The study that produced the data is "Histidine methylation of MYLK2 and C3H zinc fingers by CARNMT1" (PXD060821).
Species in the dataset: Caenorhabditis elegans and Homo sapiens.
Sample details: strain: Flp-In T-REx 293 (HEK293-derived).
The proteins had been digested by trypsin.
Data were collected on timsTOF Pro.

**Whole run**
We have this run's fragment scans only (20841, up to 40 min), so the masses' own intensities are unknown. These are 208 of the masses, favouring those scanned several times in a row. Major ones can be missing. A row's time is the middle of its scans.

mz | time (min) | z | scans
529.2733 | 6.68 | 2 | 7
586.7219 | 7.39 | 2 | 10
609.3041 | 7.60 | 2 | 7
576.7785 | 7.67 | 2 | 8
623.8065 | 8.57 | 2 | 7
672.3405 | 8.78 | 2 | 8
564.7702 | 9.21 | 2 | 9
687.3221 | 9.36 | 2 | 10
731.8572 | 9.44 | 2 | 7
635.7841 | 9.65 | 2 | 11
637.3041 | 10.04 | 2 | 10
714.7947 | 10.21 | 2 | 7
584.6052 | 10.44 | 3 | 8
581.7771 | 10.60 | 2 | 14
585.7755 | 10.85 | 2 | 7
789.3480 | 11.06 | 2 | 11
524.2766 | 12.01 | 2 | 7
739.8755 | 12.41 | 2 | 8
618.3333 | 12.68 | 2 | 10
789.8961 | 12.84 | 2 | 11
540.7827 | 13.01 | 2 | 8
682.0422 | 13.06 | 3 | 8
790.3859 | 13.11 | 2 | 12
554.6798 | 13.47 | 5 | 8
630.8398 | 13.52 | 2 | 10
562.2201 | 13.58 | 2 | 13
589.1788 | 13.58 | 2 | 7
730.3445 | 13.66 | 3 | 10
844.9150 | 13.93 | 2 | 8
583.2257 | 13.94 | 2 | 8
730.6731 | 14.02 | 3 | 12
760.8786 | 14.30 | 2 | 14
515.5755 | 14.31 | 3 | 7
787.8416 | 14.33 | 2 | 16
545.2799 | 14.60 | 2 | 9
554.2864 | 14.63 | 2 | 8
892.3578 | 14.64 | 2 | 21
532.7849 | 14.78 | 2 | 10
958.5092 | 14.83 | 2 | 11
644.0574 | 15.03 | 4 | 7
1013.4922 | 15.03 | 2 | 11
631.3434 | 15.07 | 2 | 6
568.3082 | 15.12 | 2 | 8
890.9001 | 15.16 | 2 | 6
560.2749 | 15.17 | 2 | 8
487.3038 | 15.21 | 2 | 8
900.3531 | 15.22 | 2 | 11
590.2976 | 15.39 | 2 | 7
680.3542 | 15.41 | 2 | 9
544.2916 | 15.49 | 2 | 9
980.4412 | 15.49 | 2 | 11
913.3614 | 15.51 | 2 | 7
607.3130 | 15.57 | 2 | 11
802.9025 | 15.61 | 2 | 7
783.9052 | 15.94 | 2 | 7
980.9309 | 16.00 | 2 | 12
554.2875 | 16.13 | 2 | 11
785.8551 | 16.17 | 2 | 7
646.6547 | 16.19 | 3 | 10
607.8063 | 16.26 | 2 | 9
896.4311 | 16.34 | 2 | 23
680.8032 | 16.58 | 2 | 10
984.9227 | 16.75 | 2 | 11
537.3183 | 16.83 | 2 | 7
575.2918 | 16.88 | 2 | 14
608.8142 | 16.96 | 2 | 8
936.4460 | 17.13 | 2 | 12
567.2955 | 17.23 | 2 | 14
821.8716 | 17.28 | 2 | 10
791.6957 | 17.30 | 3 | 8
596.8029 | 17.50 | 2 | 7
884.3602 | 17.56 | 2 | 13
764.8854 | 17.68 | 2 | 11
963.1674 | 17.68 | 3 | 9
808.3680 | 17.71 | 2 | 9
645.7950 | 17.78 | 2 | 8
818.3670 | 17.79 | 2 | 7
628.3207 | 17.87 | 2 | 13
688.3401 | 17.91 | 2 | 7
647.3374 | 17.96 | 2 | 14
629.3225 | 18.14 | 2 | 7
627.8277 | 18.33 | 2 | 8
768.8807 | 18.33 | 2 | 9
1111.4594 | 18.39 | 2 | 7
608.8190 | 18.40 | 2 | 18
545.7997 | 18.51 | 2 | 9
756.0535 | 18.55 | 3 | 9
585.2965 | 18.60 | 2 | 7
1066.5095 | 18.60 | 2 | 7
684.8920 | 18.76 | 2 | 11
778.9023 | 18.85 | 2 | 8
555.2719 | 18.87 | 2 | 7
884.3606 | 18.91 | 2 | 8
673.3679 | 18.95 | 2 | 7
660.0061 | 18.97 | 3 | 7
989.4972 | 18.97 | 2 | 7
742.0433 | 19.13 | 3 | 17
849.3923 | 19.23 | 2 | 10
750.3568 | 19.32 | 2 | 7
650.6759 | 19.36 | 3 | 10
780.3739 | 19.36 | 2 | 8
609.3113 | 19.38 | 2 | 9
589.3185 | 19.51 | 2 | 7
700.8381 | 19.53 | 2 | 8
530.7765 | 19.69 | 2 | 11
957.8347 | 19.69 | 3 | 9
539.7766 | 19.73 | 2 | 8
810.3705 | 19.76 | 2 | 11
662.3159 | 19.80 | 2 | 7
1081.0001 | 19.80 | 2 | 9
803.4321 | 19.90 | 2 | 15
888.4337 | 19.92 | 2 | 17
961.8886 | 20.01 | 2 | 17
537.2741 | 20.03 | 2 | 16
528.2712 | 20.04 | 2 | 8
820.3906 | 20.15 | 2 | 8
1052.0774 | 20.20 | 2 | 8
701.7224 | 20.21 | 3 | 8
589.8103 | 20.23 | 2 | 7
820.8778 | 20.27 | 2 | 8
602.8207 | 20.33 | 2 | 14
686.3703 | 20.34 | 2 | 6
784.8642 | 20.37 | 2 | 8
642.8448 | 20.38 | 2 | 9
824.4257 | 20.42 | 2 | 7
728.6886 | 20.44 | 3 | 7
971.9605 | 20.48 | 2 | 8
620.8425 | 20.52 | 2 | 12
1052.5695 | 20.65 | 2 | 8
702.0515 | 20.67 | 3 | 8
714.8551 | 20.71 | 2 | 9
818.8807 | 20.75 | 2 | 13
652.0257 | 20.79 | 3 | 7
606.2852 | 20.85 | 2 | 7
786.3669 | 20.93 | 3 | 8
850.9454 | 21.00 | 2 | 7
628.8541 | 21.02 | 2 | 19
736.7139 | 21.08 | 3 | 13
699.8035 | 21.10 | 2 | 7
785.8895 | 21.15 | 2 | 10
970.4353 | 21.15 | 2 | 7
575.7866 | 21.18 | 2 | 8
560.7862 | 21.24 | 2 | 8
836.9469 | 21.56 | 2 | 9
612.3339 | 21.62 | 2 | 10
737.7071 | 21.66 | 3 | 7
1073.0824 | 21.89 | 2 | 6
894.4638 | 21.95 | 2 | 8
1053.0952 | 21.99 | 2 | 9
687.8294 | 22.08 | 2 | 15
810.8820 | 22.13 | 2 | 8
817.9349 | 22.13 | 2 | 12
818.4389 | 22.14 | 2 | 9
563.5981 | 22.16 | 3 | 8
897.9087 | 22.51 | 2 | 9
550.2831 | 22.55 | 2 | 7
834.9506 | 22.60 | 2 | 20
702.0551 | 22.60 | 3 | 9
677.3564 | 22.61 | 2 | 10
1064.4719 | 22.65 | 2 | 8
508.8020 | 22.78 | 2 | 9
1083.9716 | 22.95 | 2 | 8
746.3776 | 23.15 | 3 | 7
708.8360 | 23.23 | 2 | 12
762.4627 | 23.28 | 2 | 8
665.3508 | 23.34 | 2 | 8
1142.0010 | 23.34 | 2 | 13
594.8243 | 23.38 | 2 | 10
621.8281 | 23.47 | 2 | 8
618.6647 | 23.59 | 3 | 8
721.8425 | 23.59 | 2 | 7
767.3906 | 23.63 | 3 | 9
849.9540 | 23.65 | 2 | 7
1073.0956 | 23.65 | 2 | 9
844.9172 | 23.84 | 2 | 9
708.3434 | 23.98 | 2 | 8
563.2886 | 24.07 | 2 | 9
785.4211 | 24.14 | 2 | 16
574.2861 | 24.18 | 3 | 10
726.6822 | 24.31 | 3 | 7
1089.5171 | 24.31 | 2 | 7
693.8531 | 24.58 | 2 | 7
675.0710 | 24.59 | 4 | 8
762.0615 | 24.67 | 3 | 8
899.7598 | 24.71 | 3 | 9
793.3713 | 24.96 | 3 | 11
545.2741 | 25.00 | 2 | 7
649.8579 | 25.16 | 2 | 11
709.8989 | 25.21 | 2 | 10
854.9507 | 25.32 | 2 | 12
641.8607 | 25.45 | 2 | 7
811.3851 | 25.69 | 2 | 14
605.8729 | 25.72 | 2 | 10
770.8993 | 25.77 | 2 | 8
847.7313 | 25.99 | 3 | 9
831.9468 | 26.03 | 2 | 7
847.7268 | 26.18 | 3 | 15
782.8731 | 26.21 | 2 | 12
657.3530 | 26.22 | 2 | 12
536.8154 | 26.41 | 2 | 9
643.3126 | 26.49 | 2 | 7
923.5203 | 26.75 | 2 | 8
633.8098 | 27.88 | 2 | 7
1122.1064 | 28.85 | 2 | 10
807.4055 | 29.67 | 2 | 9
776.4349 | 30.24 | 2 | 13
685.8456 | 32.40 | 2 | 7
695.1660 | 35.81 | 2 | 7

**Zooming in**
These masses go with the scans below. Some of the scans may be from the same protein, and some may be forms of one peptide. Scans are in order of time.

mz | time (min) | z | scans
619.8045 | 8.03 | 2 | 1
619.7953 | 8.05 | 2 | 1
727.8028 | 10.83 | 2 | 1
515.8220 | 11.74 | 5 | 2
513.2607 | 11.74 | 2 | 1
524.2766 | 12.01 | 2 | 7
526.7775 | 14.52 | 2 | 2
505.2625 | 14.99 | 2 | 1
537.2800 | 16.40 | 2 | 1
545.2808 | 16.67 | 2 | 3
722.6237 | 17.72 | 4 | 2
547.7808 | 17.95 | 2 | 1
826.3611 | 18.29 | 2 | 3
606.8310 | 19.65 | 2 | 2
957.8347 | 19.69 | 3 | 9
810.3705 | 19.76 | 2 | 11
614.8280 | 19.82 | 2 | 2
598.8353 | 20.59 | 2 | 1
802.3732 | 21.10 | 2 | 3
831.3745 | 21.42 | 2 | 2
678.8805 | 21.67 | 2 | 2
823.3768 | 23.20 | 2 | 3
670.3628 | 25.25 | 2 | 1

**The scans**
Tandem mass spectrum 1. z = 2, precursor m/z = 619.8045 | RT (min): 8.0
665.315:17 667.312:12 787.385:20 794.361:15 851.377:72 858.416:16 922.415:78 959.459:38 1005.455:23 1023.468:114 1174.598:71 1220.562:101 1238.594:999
Candidates, best first:
1. SKTAGEEEM(+15.99)IK: 99%
What each peak is: y5+ = 665.315 | y6+ = 794.361 | y7+ = 851.377 | y8+ = 922.415 | y9+ = 1023.468 | y7-CH4SO+ = 787.385 | y8-CH4SO+ = 858.416 | y9-CH4SO+ = 959.459 | y9-H2O+ = 1005.455 | prec+ = 1238.594

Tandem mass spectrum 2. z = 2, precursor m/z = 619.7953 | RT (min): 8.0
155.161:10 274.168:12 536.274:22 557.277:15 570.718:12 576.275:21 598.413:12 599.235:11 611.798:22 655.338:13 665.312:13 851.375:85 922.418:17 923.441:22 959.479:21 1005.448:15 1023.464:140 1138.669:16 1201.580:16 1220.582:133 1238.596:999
The same precursor as scan 1 and at about the same time. The peaks in common include that scan's y5+, y7+, y8+ and y9+.
Candidates, best first:
1. SKTAGEEEM(+15.99)IK: 99%
What each peak is: y4+ = 536.274 | y5+ = 665.312 | y7+ = 851.375 | y8+ = 922.418 | y9+ = 1023.464 | y10++ = 576.275 | y9-H2O+ = 1005.448

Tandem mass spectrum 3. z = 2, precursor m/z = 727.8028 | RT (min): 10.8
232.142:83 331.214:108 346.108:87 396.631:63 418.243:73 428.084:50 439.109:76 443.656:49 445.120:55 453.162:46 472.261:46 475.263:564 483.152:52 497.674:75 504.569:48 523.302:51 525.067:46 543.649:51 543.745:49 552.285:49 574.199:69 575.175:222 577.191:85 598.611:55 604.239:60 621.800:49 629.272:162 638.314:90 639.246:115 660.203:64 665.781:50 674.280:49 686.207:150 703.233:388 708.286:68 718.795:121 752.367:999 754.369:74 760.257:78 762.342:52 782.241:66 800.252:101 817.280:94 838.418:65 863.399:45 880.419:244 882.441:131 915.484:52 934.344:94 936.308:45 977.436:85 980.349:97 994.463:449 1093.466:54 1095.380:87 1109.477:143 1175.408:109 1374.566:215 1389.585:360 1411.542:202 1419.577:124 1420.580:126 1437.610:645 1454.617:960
Candidates, best first:
1. (+42.01)-DGMDNQGGYGSVGR: 70%
2. something unlisted: 30%
What each peak is: y2+ = 232.142 | y3+ = 331.214 | y4+ = 418.243 | y5+ = 475.263 | y6+ = 638.314 | y8+ = 752.367 | y9+ = 880.419 | y10+ = 994.463 | y11+ = 1109.477 | b3+ = 346.108 | b5+ = 575.175 | b6+ = 703.233 | b7+ = 760.257 | b8+ = 817.280 | b9+ = 980.349 | y9-NH3+ = 863.399 | y10-NH3+ = 977.436 | b6-NH3+ = 686.207 | b8-NH3+ = 800.252 | prec-H2O++ = 718.795

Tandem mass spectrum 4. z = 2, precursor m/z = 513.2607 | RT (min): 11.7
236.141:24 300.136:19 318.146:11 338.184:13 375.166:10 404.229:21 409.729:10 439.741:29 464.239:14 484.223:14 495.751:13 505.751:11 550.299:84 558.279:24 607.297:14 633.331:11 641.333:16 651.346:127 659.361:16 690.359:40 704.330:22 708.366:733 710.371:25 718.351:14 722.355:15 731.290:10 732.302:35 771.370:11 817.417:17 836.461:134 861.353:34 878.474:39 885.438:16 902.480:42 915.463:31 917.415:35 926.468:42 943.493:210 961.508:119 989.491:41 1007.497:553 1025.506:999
Candidates, best first:
1. (+42.01)-M(+15.99)KGTFVER: 85%
2. something unlisted: 15%
What each peak is: y4+ = 550.299 | y5+ = 651.346 | y6+ = 708.366 | y7+ = 836.461 | b2+ = 318.146 | b3+ = 375.166 | b6+ = 722.355 | y5-H2O+ = 633.331 | y6-H2O+ = 690.359 | y7-H2O++ = 409.729 | b2-H2O+ = 300.136 | b6-H2O+ = 704.330 | prec+ = 1025.506

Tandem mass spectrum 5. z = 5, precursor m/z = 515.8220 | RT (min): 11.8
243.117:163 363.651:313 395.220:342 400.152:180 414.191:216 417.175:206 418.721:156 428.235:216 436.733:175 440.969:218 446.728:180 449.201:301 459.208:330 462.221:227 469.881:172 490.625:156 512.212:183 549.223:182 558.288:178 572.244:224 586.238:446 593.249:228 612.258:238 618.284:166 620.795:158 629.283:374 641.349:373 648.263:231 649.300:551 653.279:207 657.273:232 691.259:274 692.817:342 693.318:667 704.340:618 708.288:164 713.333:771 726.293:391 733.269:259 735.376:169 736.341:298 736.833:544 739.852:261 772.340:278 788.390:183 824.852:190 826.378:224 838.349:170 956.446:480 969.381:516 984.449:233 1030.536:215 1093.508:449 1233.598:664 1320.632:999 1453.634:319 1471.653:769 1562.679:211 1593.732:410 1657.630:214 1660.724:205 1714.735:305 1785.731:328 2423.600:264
Candidates, best first:
1. GM(+15.99)GGHGYGGAGDASSGFHGGHFVHM(+15.99)R: 90%
What each peak is: y3+ = 459.208 | y4+ = 558.288 | y8+ = 956.446 | y9+ = 1093.508 | y10++ = 620.795 | y10+++ = 414.191 | y11++ = 649.300 | y12++ = 692.817 | y12+++ = 462.221 | y13+ = 1471.653 | y13++ = 736.341 | y16+ = 1714.735 | y16+++ = 572.244 | b8+ = 733.269 | y5-CH4SO+ = 641.349 | y11-CH4SO+ = 1233.598 | y12-CH4SO+ = 1320.632 | y13-H2O+ = 1453.634 | y15-CH4SO+ = 1593.732 | b9-CH4SO+ = 726.293 | b12-CH4SO+ = 969.381 | prec-H2O^5 = 512.212

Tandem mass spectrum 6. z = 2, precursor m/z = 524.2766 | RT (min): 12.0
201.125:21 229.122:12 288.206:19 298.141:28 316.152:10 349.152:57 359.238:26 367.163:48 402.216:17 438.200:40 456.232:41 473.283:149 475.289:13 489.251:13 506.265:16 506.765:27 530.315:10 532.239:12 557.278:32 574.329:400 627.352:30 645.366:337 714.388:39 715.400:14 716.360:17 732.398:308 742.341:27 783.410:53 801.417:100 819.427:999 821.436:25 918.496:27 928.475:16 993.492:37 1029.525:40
Candidates, best first:
1. EVSSATNALR: 99%
What each peak is: y2+ = 288.206 | y3+ = 359.238 | y4+ = 473.283 | y5+ = 574.329 | y6+ = 645.366 | y7+ = 732.398 | y8+ = 819.427 | y9+ = 918.496 | b2+ = 229.122 | b3+ = 316.152 | y6-H2O+ = 627.352 | y7-H2O+ = 714.388 | y8-H2O+ = 801.417 | b3-H2O+ = 298.141 | b8-H2O+ = 742.341 | a2+ = 201.125

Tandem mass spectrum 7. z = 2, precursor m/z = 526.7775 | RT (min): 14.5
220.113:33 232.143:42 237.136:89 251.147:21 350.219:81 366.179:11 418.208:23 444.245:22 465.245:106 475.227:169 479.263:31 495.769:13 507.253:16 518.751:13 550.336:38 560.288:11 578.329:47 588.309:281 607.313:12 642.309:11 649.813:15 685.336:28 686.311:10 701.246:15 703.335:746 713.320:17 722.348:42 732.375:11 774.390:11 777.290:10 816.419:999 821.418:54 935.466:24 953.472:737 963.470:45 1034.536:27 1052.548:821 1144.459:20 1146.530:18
Candidates, best first:
1. VHIDIGADGR: 99%
What each peak is: y2+ = 232.143 | y4+ = 418.208 | y5+ = 475.227 | y6+ = 588.309 | y7+ = 703.335 | y8+ = 816.419 | y9+ = 953.472 | b2+ = 237.136 | b3+ = 350.219 | b4+ = 465.245 | b5+ = 578.329 | b8+ = 821.418 | y7-H2O+ = 685.336 | y7-NH3+ = 686.311 | y9-H2O+ = 935.466 | a5+ = 550.336 | prec+ = 1052.548 | internal HID = 366.179 | internal HIDI = 479.263

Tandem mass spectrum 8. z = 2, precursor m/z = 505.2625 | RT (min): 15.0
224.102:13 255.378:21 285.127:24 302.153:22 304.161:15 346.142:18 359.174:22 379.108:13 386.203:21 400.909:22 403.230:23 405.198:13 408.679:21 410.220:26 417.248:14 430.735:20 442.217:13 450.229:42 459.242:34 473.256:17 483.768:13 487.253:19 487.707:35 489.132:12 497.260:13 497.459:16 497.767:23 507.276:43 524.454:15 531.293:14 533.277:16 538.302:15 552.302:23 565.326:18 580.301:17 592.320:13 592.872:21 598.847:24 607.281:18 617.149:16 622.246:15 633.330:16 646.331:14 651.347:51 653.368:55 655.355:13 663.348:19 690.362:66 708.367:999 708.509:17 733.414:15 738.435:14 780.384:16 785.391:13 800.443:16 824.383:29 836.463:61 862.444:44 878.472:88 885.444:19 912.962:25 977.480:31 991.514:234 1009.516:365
Relative to scan 4, the neutral mass is about 16.00 Da lighter. The peaks in common include that scan's y5+, y6+ and y7+. Moved by the same mass: scan 4's b2+ to 302.153, b3+ to 359.174.
Candidates, best first:
1. (+26.02)-M(+15.99)KGTFVER: 90%
What each peak is: y2+ = 304.161 | y3+ = 403.230 | y5+ = 651.347 | y6+ = 708.367 | y7+ = 836.463 | b2+ = 302.153 | b3+ = 359.174 | y3-NH3+ = 386.203 | y4-NH3+ = 533.277 | y5-H2O+ = 633.330 | y6-H2O+ = 690.362 | y7-NH3++ = 410.220 | b2-NH3+ = 285.127 | prec+ = 1009.516

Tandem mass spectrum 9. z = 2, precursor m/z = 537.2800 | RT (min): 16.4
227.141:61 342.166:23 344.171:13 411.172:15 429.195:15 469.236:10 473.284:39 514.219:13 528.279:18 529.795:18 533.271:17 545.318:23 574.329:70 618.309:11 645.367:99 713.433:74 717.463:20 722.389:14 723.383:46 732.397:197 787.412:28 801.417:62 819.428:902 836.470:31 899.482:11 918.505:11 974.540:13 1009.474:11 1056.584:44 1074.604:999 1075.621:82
Relative to scan 6, this peptide measures about 26.01 Da heavier. Recurring here: that scan's y4+, y5+, y6+, y7+, y8+ and y9+. Moved by the same mass: that scan's b3+ to 342.166.
Candidates, best first:
1. (+26.02)-EVSSATNALR: 85%
2. something unlisted: 15%
What each peak is: y4+ = 473.284 | y5+ = 574.329 | y6+ = 645.367 | y7+ = 732.397 | y8+ = 819.428 | y9+ = 918.505 | b3+ = 342.166 | b4+ = 429.195 | y8-H2O+ = 801.417 | a2+ = 227.141 | prec-H2O++ = 528.279

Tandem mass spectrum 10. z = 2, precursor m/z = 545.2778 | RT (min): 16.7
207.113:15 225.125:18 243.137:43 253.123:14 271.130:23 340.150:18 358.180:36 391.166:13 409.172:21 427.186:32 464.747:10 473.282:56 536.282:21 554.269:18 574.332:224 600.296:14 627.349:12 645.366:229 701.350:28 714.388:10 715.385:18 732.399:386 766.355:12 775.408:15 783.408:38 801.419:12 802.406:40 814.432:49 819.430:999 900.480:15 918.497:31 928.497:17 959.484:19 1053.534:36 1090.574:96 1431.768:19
Against scan 6, the neutral mass is about 42.00 Da heavier. Shared peaks include scan 6's y4+, y5+, y6+, y7+, y8+ and y9+. Moved by the same mass: scan 6's b2+ to 271.130.
Candidates, best first:
1. (+42.01)-EVSSATNALR: 85%
2. something unlisted: 15%
What each peak is: y4+ = 473.282 | y5+ = 574.332 | y6+ = 645.366 | y7+ = 732.399 | y8+ = 819.430 | y9+ = 918.497 | b2+ = 271.130 | y7-H2O+ = 714.388 | y8-H2O+ = 801.419 | y8-NH3+ = 802.406 | y9-H2O+ = 900.480 | b3-H2O+ = 340.150 | b4-H2O+ = 427.186

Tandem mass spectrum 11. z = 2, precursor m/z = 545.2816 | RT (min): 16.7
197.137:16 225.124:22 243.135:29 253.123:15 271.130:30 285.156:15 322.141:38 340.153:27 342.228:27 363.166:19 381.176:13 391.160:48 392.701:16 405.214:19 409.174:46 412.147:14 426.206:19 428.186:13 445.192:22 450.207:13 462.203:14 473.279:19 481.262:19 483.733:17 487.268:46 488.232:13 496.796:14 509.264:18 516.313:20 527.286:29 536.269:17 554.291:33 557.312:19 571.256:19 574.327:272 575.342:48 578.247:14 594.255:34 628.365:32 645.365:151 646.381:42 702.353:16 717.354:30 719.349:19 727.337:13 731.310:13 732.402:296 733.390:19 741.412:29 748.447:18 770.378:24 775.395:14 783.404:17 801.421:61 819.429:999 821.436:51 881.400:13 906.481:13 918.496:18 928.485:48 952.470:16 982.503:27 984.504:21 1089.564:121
The same precursor as scan 10 and at about the same time. The peaks in common include scan 10's b2+, y4+, y5+, y6+, y7+, y8+ and y9+.
Candidates, best first:
1. (+42.01)-EVSSATNALR: 85%
2. something unlisted: 15%
What each peak is: y4+ = 473.279 | y5+ = 574.327 | y6+ = 645.365 | y7+ = 732.402 | y8+ = 819.429 | y9+ = 918.496 | b2+ = 271.130 | b4+ = 445.192 | b7+ = 731.310 | y8-H2O+ = 801.421 | b3-H2O+ = 340.153 | a2+ = 243.135 | prec-H2O++ = 536.269

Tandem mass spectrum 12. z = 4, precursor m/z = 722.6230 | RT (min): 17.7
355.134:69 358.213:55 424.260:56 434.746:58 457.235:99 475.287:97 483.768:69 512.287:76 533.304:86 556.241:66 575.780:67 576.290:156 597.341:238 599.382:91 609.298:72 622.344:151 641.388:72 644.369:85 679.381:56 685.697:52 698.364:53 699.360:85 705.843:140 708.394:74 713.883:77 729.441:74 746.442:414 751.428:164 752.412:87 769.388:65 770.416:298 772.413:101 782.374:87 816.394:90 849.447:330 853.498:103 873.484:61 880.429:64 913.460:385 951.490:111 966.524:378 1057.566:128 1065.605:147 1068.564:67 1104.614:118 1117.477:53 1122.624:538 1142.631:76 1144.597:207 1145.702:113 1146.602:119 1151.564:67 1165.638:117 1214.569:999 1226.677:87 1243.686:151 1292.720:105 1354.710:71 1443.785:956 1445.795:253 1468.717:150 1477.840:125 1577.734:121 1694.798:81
Candidates, best first:
1. KAVQGGGATPVVGAVQGPVPGM(+15.99)PPM(+15.99)TQAPR: 90%
What each peak is: y7+ = 816.394 | y8+ = 913.460 | y8++ = 457.235 | y11+ = 1214.569 | y13++ = 705.843 | b9+ = 770.416 | b11+ = 966.524 | b11++ = 483.768 | b12+ = 1065.605 | b12++ = 533.304 | b13+ = 1122.624 | b14++ = 597.341 | b15+ = 1292.720 | b17+ = 1477.840 | y15-H2O+ = 1577.734 | b9-H2O+ = 752.412 | b10-H2O+ = 849.447 | b13-H2O+ = 1104.614

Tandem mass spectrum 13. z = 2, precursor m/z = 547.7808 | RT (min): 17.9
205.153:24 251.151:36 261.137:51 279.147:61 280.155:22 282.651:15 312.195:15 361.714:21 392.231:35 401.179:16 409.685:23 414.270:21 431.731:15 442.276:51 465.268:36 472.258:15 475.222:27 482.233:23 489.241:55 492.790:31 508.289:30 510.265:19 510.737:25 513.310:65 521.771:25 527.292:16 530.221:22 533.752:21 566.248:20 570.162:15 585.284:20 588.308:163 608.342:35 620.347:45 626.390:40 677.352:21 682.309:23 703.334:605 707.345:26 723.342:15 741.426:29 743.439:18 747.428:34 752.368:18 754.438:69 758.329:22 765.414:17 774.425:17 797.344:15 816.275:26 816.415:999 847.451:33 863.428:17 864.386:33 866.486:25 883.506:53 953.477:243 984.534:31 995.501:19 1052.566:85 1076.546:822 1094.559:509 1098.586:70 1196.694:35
Against scan 7, the neutral mass is about 42.01 Da heavier. The peaks in common include scan 7's y5+, y6+, y7+, y8+ and y9+. Moved by the same mass: that scan's b2+ to 279.147, b3+ to 392.231, b5+ to 620.347, b8+ to 863.428.
Candidates, best first:
1. (+42.01)-VHIDIGADGR: 80%
2. something unlisted: 20%
What each peak is: y5+ = 475.222 | y6+ = 588.308 | y7+ = 703.334 | y8+ = 816.415 | y9+ = 953.477 | b2+ = 279.147 | b3+ = 392.231 | b5+ = 620.347 | b6+ = 677.352 | b8+ = 863.428 | y4-NH3+ = 401.179 | b2-H2O+ = 261.137 | b4-H2O+ = 489.241 | a2+ = 251.151 | prec+ = 1094.559

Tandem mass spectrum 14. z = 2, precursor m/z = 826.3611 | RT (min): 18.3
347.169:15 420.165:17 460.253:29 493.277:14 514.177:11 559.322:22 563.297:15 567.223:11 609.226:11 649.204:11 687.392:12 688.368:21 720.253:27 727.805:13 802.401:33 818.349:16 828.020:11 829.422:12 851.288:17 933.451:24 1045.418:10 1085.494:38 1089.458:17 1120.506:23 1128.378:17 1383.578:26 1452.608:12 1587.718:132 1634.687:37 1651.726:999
Candidates, best first:
1. SM(+15.99)QGFPFYDKPM(+31.99)R: 30%
2. something unlisted: 70%
What each peak is: y4+ = 563.297 | y8+ = 1085.494 | b5+ = 567.223 | prec+ = 1651.726

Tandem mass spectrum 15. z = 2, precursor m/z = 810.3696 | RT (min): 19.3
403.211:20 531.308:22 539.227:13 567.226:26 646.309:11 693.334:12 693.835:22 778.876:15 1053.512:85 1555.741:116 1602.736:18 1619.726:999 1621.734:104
Candidates, best first:
1. SM(+15.99)QGFPFYDKPMR: 90%
What each peak is: y3+ = 403.211 | y4+ = 531.308 | y8+ = 1053.512 | y11++ = 693.334 | b5+ = 567.226 | a5+ = 539.227 | prec+ = 1619.726

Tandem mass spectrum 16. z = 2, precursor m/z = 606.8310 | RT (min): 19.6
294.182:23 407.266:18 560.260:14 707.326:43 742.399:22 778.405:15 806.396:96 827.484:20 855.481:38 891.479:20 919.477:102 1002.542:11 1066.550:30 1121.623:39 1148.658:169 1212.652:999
Candidates, best first:
1. M(+15.99)RGQAFVIFK: 99%
What each peak is: y2+ = 294.182 | y3+ = 407.266 | b5+ = 560.260 | b6+ = 707.326 | b7+ = 806.396 | b8+ = 919.477 | b9+ = 1066.550 | b7-CH4SO+ = 742.399 | b8-CH4SO+ = 855.481 | a7+ = 778.405 | prec+ = 1212.652

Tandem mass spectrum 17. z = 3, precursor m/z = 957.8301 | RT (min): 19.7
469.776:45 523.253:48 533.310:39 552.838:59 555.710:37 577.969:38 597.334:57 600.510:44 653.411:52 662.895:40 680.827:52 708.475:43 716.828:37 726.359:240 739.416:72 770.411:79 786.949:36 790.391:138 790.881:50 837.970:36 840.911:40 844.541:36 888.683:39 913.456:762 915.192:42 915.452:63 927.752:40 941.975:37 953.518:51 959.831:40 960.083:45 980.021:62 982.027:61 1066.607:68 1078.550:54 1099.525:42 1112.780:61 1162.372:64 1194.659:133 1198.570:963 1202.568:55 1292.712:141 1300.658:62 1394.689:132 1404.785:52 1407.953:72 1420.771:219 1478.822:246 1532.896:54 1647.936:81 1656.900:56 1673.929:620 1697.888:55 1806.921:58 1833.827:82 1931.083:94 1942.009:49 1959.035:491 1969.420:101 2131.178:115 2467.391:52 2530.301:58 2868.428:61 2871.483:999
Against scan 12, the neutral mass is about 15.99 Da lighter. Shared peaks include scan 12's b9+, b12++, b14++, b15+ and y8+. Shifted by that mass: scan 12's y11+ to 1198.570.
Candidates, best first:
1. KAVQGGGATPVVGAVQGPVPGMPPM(+15.99)TQAPR: 90%
What each peak is: y8+ = 913.456 | y11+ = 1198.570 | y13+ = 1394.689 | y14++ = 726.359 | y15++ = 790.391 | y18+ = 1806.921 | b9+ = 770.411 | b12++ = 533.310 | b14++ = 597.334 | b15+ = 1292.712 | b16+ = 1420.771 | b17++ = 739.416 | b19+ = 1673.929 | b22+ = 1959.035 | b22++ = 980.021 | b28++ = 1300.658 | b19-NH3+ = 1656.900 | b22-NH3+ = 1942.009 | prec+ = 2871.483

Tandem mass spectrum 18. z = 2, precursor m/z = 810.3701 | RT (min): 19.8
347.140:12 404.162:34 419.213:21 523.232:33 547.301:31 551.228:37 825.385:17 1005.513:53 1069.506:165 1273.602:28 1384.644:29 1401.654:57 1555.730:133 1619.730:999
Candidates, best first:
1. SMQGFPFYDKPM(+15.99)R: 99%
What each peak is: y3+ = 419.213 | y4+ = 547.301 | y6+ = 825.385 | y8+ = 1069.506 | y10+ = 1273.602 | y11+ = 1401.654 | b3+ = 347.140 | b4+ = 404.162 | b5+ = 551.228 | y8-CH4SO+ = 1005.513 | y11-NH3+ = 1384.644 | a5+ = 523.232 | prec+ = 1619.730

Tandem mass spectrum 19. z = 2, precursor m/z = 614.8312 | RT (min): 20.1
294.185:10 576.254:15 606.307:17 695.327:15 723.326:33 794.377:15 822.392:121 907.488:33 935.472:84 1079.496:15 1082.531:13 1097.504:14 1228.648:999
Relative to scan 16, the neutral mass is about 16.00 Da heavier. Recurring here: that scan's y2+. Shifted by that mass: that scan's b5+ to 576.254, b6+ to 723.326, b7+ to 822.392, b8+ to 935.472, b9+ to 1082.531.
Candidates, best first:
1. M(+31.99)RGQAFVIFK: 85%
2. something unlisted: 15%
What each peak is: y2+ = 294.185 | b5+ = 576.254 | b6+ = 723.326 | b7+ = 822.392 | b8+ = 935.472 | b9+ = 1082.531 | a6+ = 695.327 | prec-NH3++ = 606.307 | prec+ = 1228.648

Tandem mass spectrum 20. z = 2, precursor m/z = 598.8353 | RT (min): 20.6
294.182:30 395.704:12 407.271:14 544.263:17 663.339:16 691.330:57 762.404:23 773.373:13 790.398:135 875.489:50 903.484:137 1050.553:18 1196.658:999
Compared with scan 16, the neutral mass is about 15.99 Da lighter. The peaks in common include that scan's y2+ and y3+. Shifted by that mass: scan 16's b5+ to 544.263, b6+ to 691.330, b7+ to 790.398, b8+ to 903.484, b9+ to 1050.553.
Candidates, best first:
1. MRGQAFVIFK: 99%
What each peak is: y2+ = 294.182 | y3+ = 407.271 | b5+ = 544.263 | b6+ = 691.330 | b7+ = 790.398 | b7++ = 395.704 | b8+ = 903.484 | b9+ = 1050.553 | b7-NH3+ = 773.373 | a6+ = 663.339 | a7+ = 762.404 | a8+ = 875.489 | prec+ = 1196.658

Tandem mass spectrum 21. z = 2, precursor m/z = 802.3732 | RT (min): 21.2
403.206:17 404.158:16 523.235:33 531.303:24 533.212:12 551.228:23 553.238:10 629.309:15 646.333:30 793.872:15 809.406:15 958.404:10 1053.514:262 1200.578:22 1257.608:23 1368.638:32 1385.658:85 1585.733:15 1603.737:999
Against scan 15, the neutral mass is about 15.99 Da lighter. Recurring here: scan 15's y3+, y4+ and y8+. Shifted by that mass: that scan's b5+ to 551.228.
Candidates, best first:
1. SMQGFPFYDKPMR: 99%
What each peak is: y3+ = 403.206 | y4+ = 531.303 | y5+ = 646.333 | y6+ = 809.406 | y8+ = 1053.514 | y9+ = 1200.578 | y10+ = 1257.608 | y10++ = 629.309 | y11+ = 1385.658 | b4+ = 404.158 | b5+ = 551.228 | b8+ = 958.404 | y11-NH3+ = 1368.638 | b5-H2O+ = 533.212 | a5+ = 523.235 | prec-NH3++ = 793.872 | prec+ = 1603.737

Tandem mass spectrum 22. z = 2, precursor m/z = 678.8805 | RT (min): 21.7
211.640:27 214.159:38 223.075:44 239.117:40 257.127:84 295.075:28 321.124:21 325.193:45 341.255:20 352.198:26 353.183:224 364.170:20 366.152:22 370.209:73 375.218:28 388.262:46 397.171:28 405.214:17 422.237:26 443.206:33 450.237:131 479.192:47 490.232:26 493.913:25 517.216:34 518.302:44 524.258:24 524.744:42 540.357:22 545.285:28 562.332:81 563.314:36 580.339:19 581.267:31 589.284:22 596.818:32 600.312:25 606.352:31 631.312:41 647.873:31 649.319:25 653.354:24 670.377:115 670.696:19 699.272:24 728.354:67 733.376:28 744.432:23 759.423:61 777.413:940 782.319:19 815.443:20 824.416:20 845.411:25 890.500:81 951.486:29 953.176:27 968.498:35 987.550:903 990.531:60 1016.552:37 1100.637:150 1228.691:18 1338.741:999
Candidates, best first:
1. QQLPLPYEQLK: 99%
What each peak is: y3+ = 388.262 | y6+ = 777.413 | y7+ = 890.500 | y8+ = 987.550 | y9+ = 1100.637 | y10+ = 1228.691 | b2+ = 257.127 | b3+ = 370.209 | b5+ = 580.339 | b2-H2O+ = 239.117 | b3-H2O+ = 352.198 | b3-NH3+ = 353.183 | b4-NH3+ = 450.237 | b5-H2O+ = 562.332 | b5-NH3+ = 563.314 | b8-H2O+ = 951.486 | prec-NH3++ = 670.377 | internal PYEQL = 631.312

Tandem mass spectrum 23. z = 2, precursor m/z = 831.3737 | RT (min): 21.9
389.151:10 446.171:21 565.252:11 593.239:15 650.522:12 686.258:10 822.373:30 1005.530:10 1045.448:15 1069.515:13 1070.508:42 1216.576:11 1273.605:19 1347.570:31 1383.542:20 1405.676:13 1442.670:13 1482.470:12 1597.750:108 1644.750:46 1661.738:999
Candidates, best first:
1. (+42.01)-SMQGFPFYDKPM(+15.99)R: 35%
2. something unlisted: 65%
What each peak is: y8+ = 1069.515 | y9+ = 1216.576 | y10+ = 1273.605 | b3+ = 389.151 | b4+ = 446.171 | b5+ = 593.239 | prec-H2O++ = 822.373 | prec+ = 1661.738

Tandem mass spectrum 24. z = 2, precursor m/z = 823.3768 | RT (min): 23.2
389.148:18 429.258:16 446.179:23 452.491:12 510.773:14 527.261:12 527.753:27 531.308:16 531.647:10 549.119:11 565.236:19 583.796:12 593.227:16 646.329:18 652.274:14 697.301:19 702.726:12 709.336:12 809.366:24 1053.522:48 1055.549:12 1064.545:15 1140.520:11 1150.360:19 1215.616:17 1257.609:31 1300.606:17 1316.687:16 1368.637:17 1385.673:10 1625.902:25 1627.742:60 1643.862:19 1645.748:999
Candidates, best first:
1. (+26.02)-SM(+15.99)QGFPFYDKPMR: 40%
2. something unlisted: 60%
What each peak is: y4+ = 531.308 | y5+ = 646.329 | y8+ = 1053.522 | y8++ = 527.261 | y10+ = 1257.609 | y11+ = 1385.673 | b3+ = 389.148 | b4+ = 446.179 | b5+ = 593.227 | y11-NH3+ = 1368.637 | prec+ = 1645.748

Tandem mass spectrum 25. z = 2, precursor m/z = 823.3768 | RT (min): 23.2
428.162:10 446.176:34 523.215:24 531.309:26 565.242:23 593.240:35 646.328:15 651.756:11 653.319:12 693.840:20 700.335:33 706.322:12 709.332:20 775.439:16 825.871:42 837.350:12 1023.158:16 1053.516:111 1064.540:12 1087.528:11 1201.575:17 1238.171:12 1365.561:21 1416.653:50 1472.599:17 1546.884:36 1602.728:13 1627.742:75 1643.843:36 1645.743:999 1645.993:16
Candidates, best first:
1. (+26.02)-SM(+15.99)QGFPFYDKPMR: 35%
2. something unlisted: 65%
What each peak is: y4+ = 531.309 | y5+ = 646.328 | y8+ = 1053.516 | b4+ = 446.176 | b5+ = 593.240 | b7+ = 837.350 | b4-H2O+ = 428.162 | a5+ = 565.242 | prec+ = 1645.743

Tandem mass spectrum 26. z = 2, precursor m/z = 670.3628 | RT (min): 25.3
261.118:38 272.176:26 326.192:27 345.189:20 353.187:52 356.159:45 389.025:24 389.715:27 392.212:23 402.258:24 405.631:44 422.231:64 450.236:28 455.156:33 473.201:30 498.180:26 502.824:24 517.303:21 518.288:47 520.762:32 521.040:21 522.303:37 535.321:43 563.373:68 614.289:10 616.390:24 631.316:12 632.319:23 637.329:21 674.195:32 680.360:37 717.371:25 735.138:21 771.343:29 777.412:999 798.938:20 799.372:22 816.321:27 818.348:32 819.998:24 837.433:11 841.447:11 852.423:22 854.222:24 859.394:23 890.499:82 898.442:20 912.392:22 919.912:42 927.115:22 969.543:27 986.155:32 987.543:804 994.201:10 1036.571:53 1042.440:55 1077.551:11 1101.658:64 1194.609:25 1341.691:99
Compared with scan 22, the neutral mass is about 17.04 Da lighter. Recurring here: scan 22's y6+, y7+ and y8+.
Candidates, best first:
1. (-17.03)-QQLPLPYEQLK: 99%
What each peak is: y4+ = 517.303 | y5+ = 680.360 | y6+ = 777.412 | y7+ = 890.499 | y8+ = 987.543 | b3+ = 353.187 | b4+ = 450.236 | y8-H2O+ = 969.543

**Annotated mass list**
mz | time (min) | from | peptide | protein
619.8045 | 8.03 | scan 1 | SKTAGEEEM(+15.99)IK | FRG1
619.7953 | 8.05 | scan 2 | SKTAGEEEM(+15.99)IK | FRG1
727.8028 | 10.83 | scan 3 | (+42.01)-DGMDNQGGYGSVGR (uncertain) | HNRNPH3, if the peptide is right
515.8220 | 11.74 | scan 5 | GM(+15.99)GGHGYGGAGDASSGFHGGHFVHM(+15.99)R | HNRNPH3
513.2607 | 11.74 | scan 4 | (+42.01)-M(+15.99)KGTFVER | SNRPA
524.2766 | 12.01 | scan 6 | EVSSATNALR | SNRPA
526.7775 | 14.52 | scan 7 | VHIDIGADGR | HNRNPH3
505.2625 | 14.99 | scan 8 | (+26.02)-M(+15.99)KGTFVER | SNRPA
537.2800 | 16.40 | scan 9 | (+26.02)-EVSSATNALR | SNRPA
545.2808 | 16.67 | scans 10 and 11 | (+42.01)-EVSSATNALR | SNRPA
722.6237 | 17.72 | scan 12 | KAVQGGGATPVVGAVQGPVPGM(+15.99)PPM(+15.99)TQAPR | SNRPA
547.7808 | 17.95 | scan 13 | (+42.01)-VHIDIGADGR (uncertain) | HNRNPH3, if the peptide is right
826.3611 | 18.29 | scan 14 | SM(+15.99)QGFPFYDKPM(+31.99)R (only a guess) | SNRPA, if the peptide is right
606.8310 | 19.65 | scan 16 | M(+15.99)RGQAFVIFK | SNRPA (or a close relative)
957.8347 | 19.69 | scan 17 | KAVQGGGATPVVGAVQGPVPGMPPM(+15.99)TQAPR | SNRPA
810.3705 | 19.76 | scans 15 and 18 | SMQGFPFYDKPM(+15.99)R | SNRPA
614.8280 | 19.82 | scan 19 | M(+31.99)RGQAFVIFK | SNRPA (or a close relative)
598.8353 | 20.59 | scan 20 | MRGQAFVIFK | SNRPA (or a close relative)
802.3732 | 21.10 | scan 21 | SMQGFPFYDKPMR | SNRPA
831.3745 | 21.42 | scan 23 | (+42.01)-SMQGFPFYDKPM(+15.99)R (only a guess) | SNRPA, if the peptide is right
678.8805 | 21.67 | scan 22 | QQLPLPYEQLK | MAD2L1BP
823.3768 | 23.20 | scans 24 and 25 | (+26.02)-SM(+15.99)QGFPFYDKPMR (only a guess) | SNRPA, if the peptide is right
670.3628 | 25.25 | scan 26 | (-17.03)-QQLPLPYEQLK | MAD2L1BP

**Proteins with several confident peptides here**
- Scans 4, 6, 8, 9, 10, 11, 12, 15, 16, 17, 18, 19, 20 and 21: 5 peptides of U1 small nuclear ribonucleoprotein A (SNRPA, P09012, Homo sapiens). These scans cover residues 51-83, 97-104 and 123-152 of its 282 residues. 1 of the peptides could also come from a close relative. Scans 14, 23, 24 and 25 may belong here too.
- Scans 5 and 7: 2 peptides of Heterogeneous nuclear ribonucleoprotein H3 (HNRNPH3, P31942, Homo sapiens). These scans cover residues 175-200 and 223-232 of its 346 residues. Scans 3 and 13 may belong here too.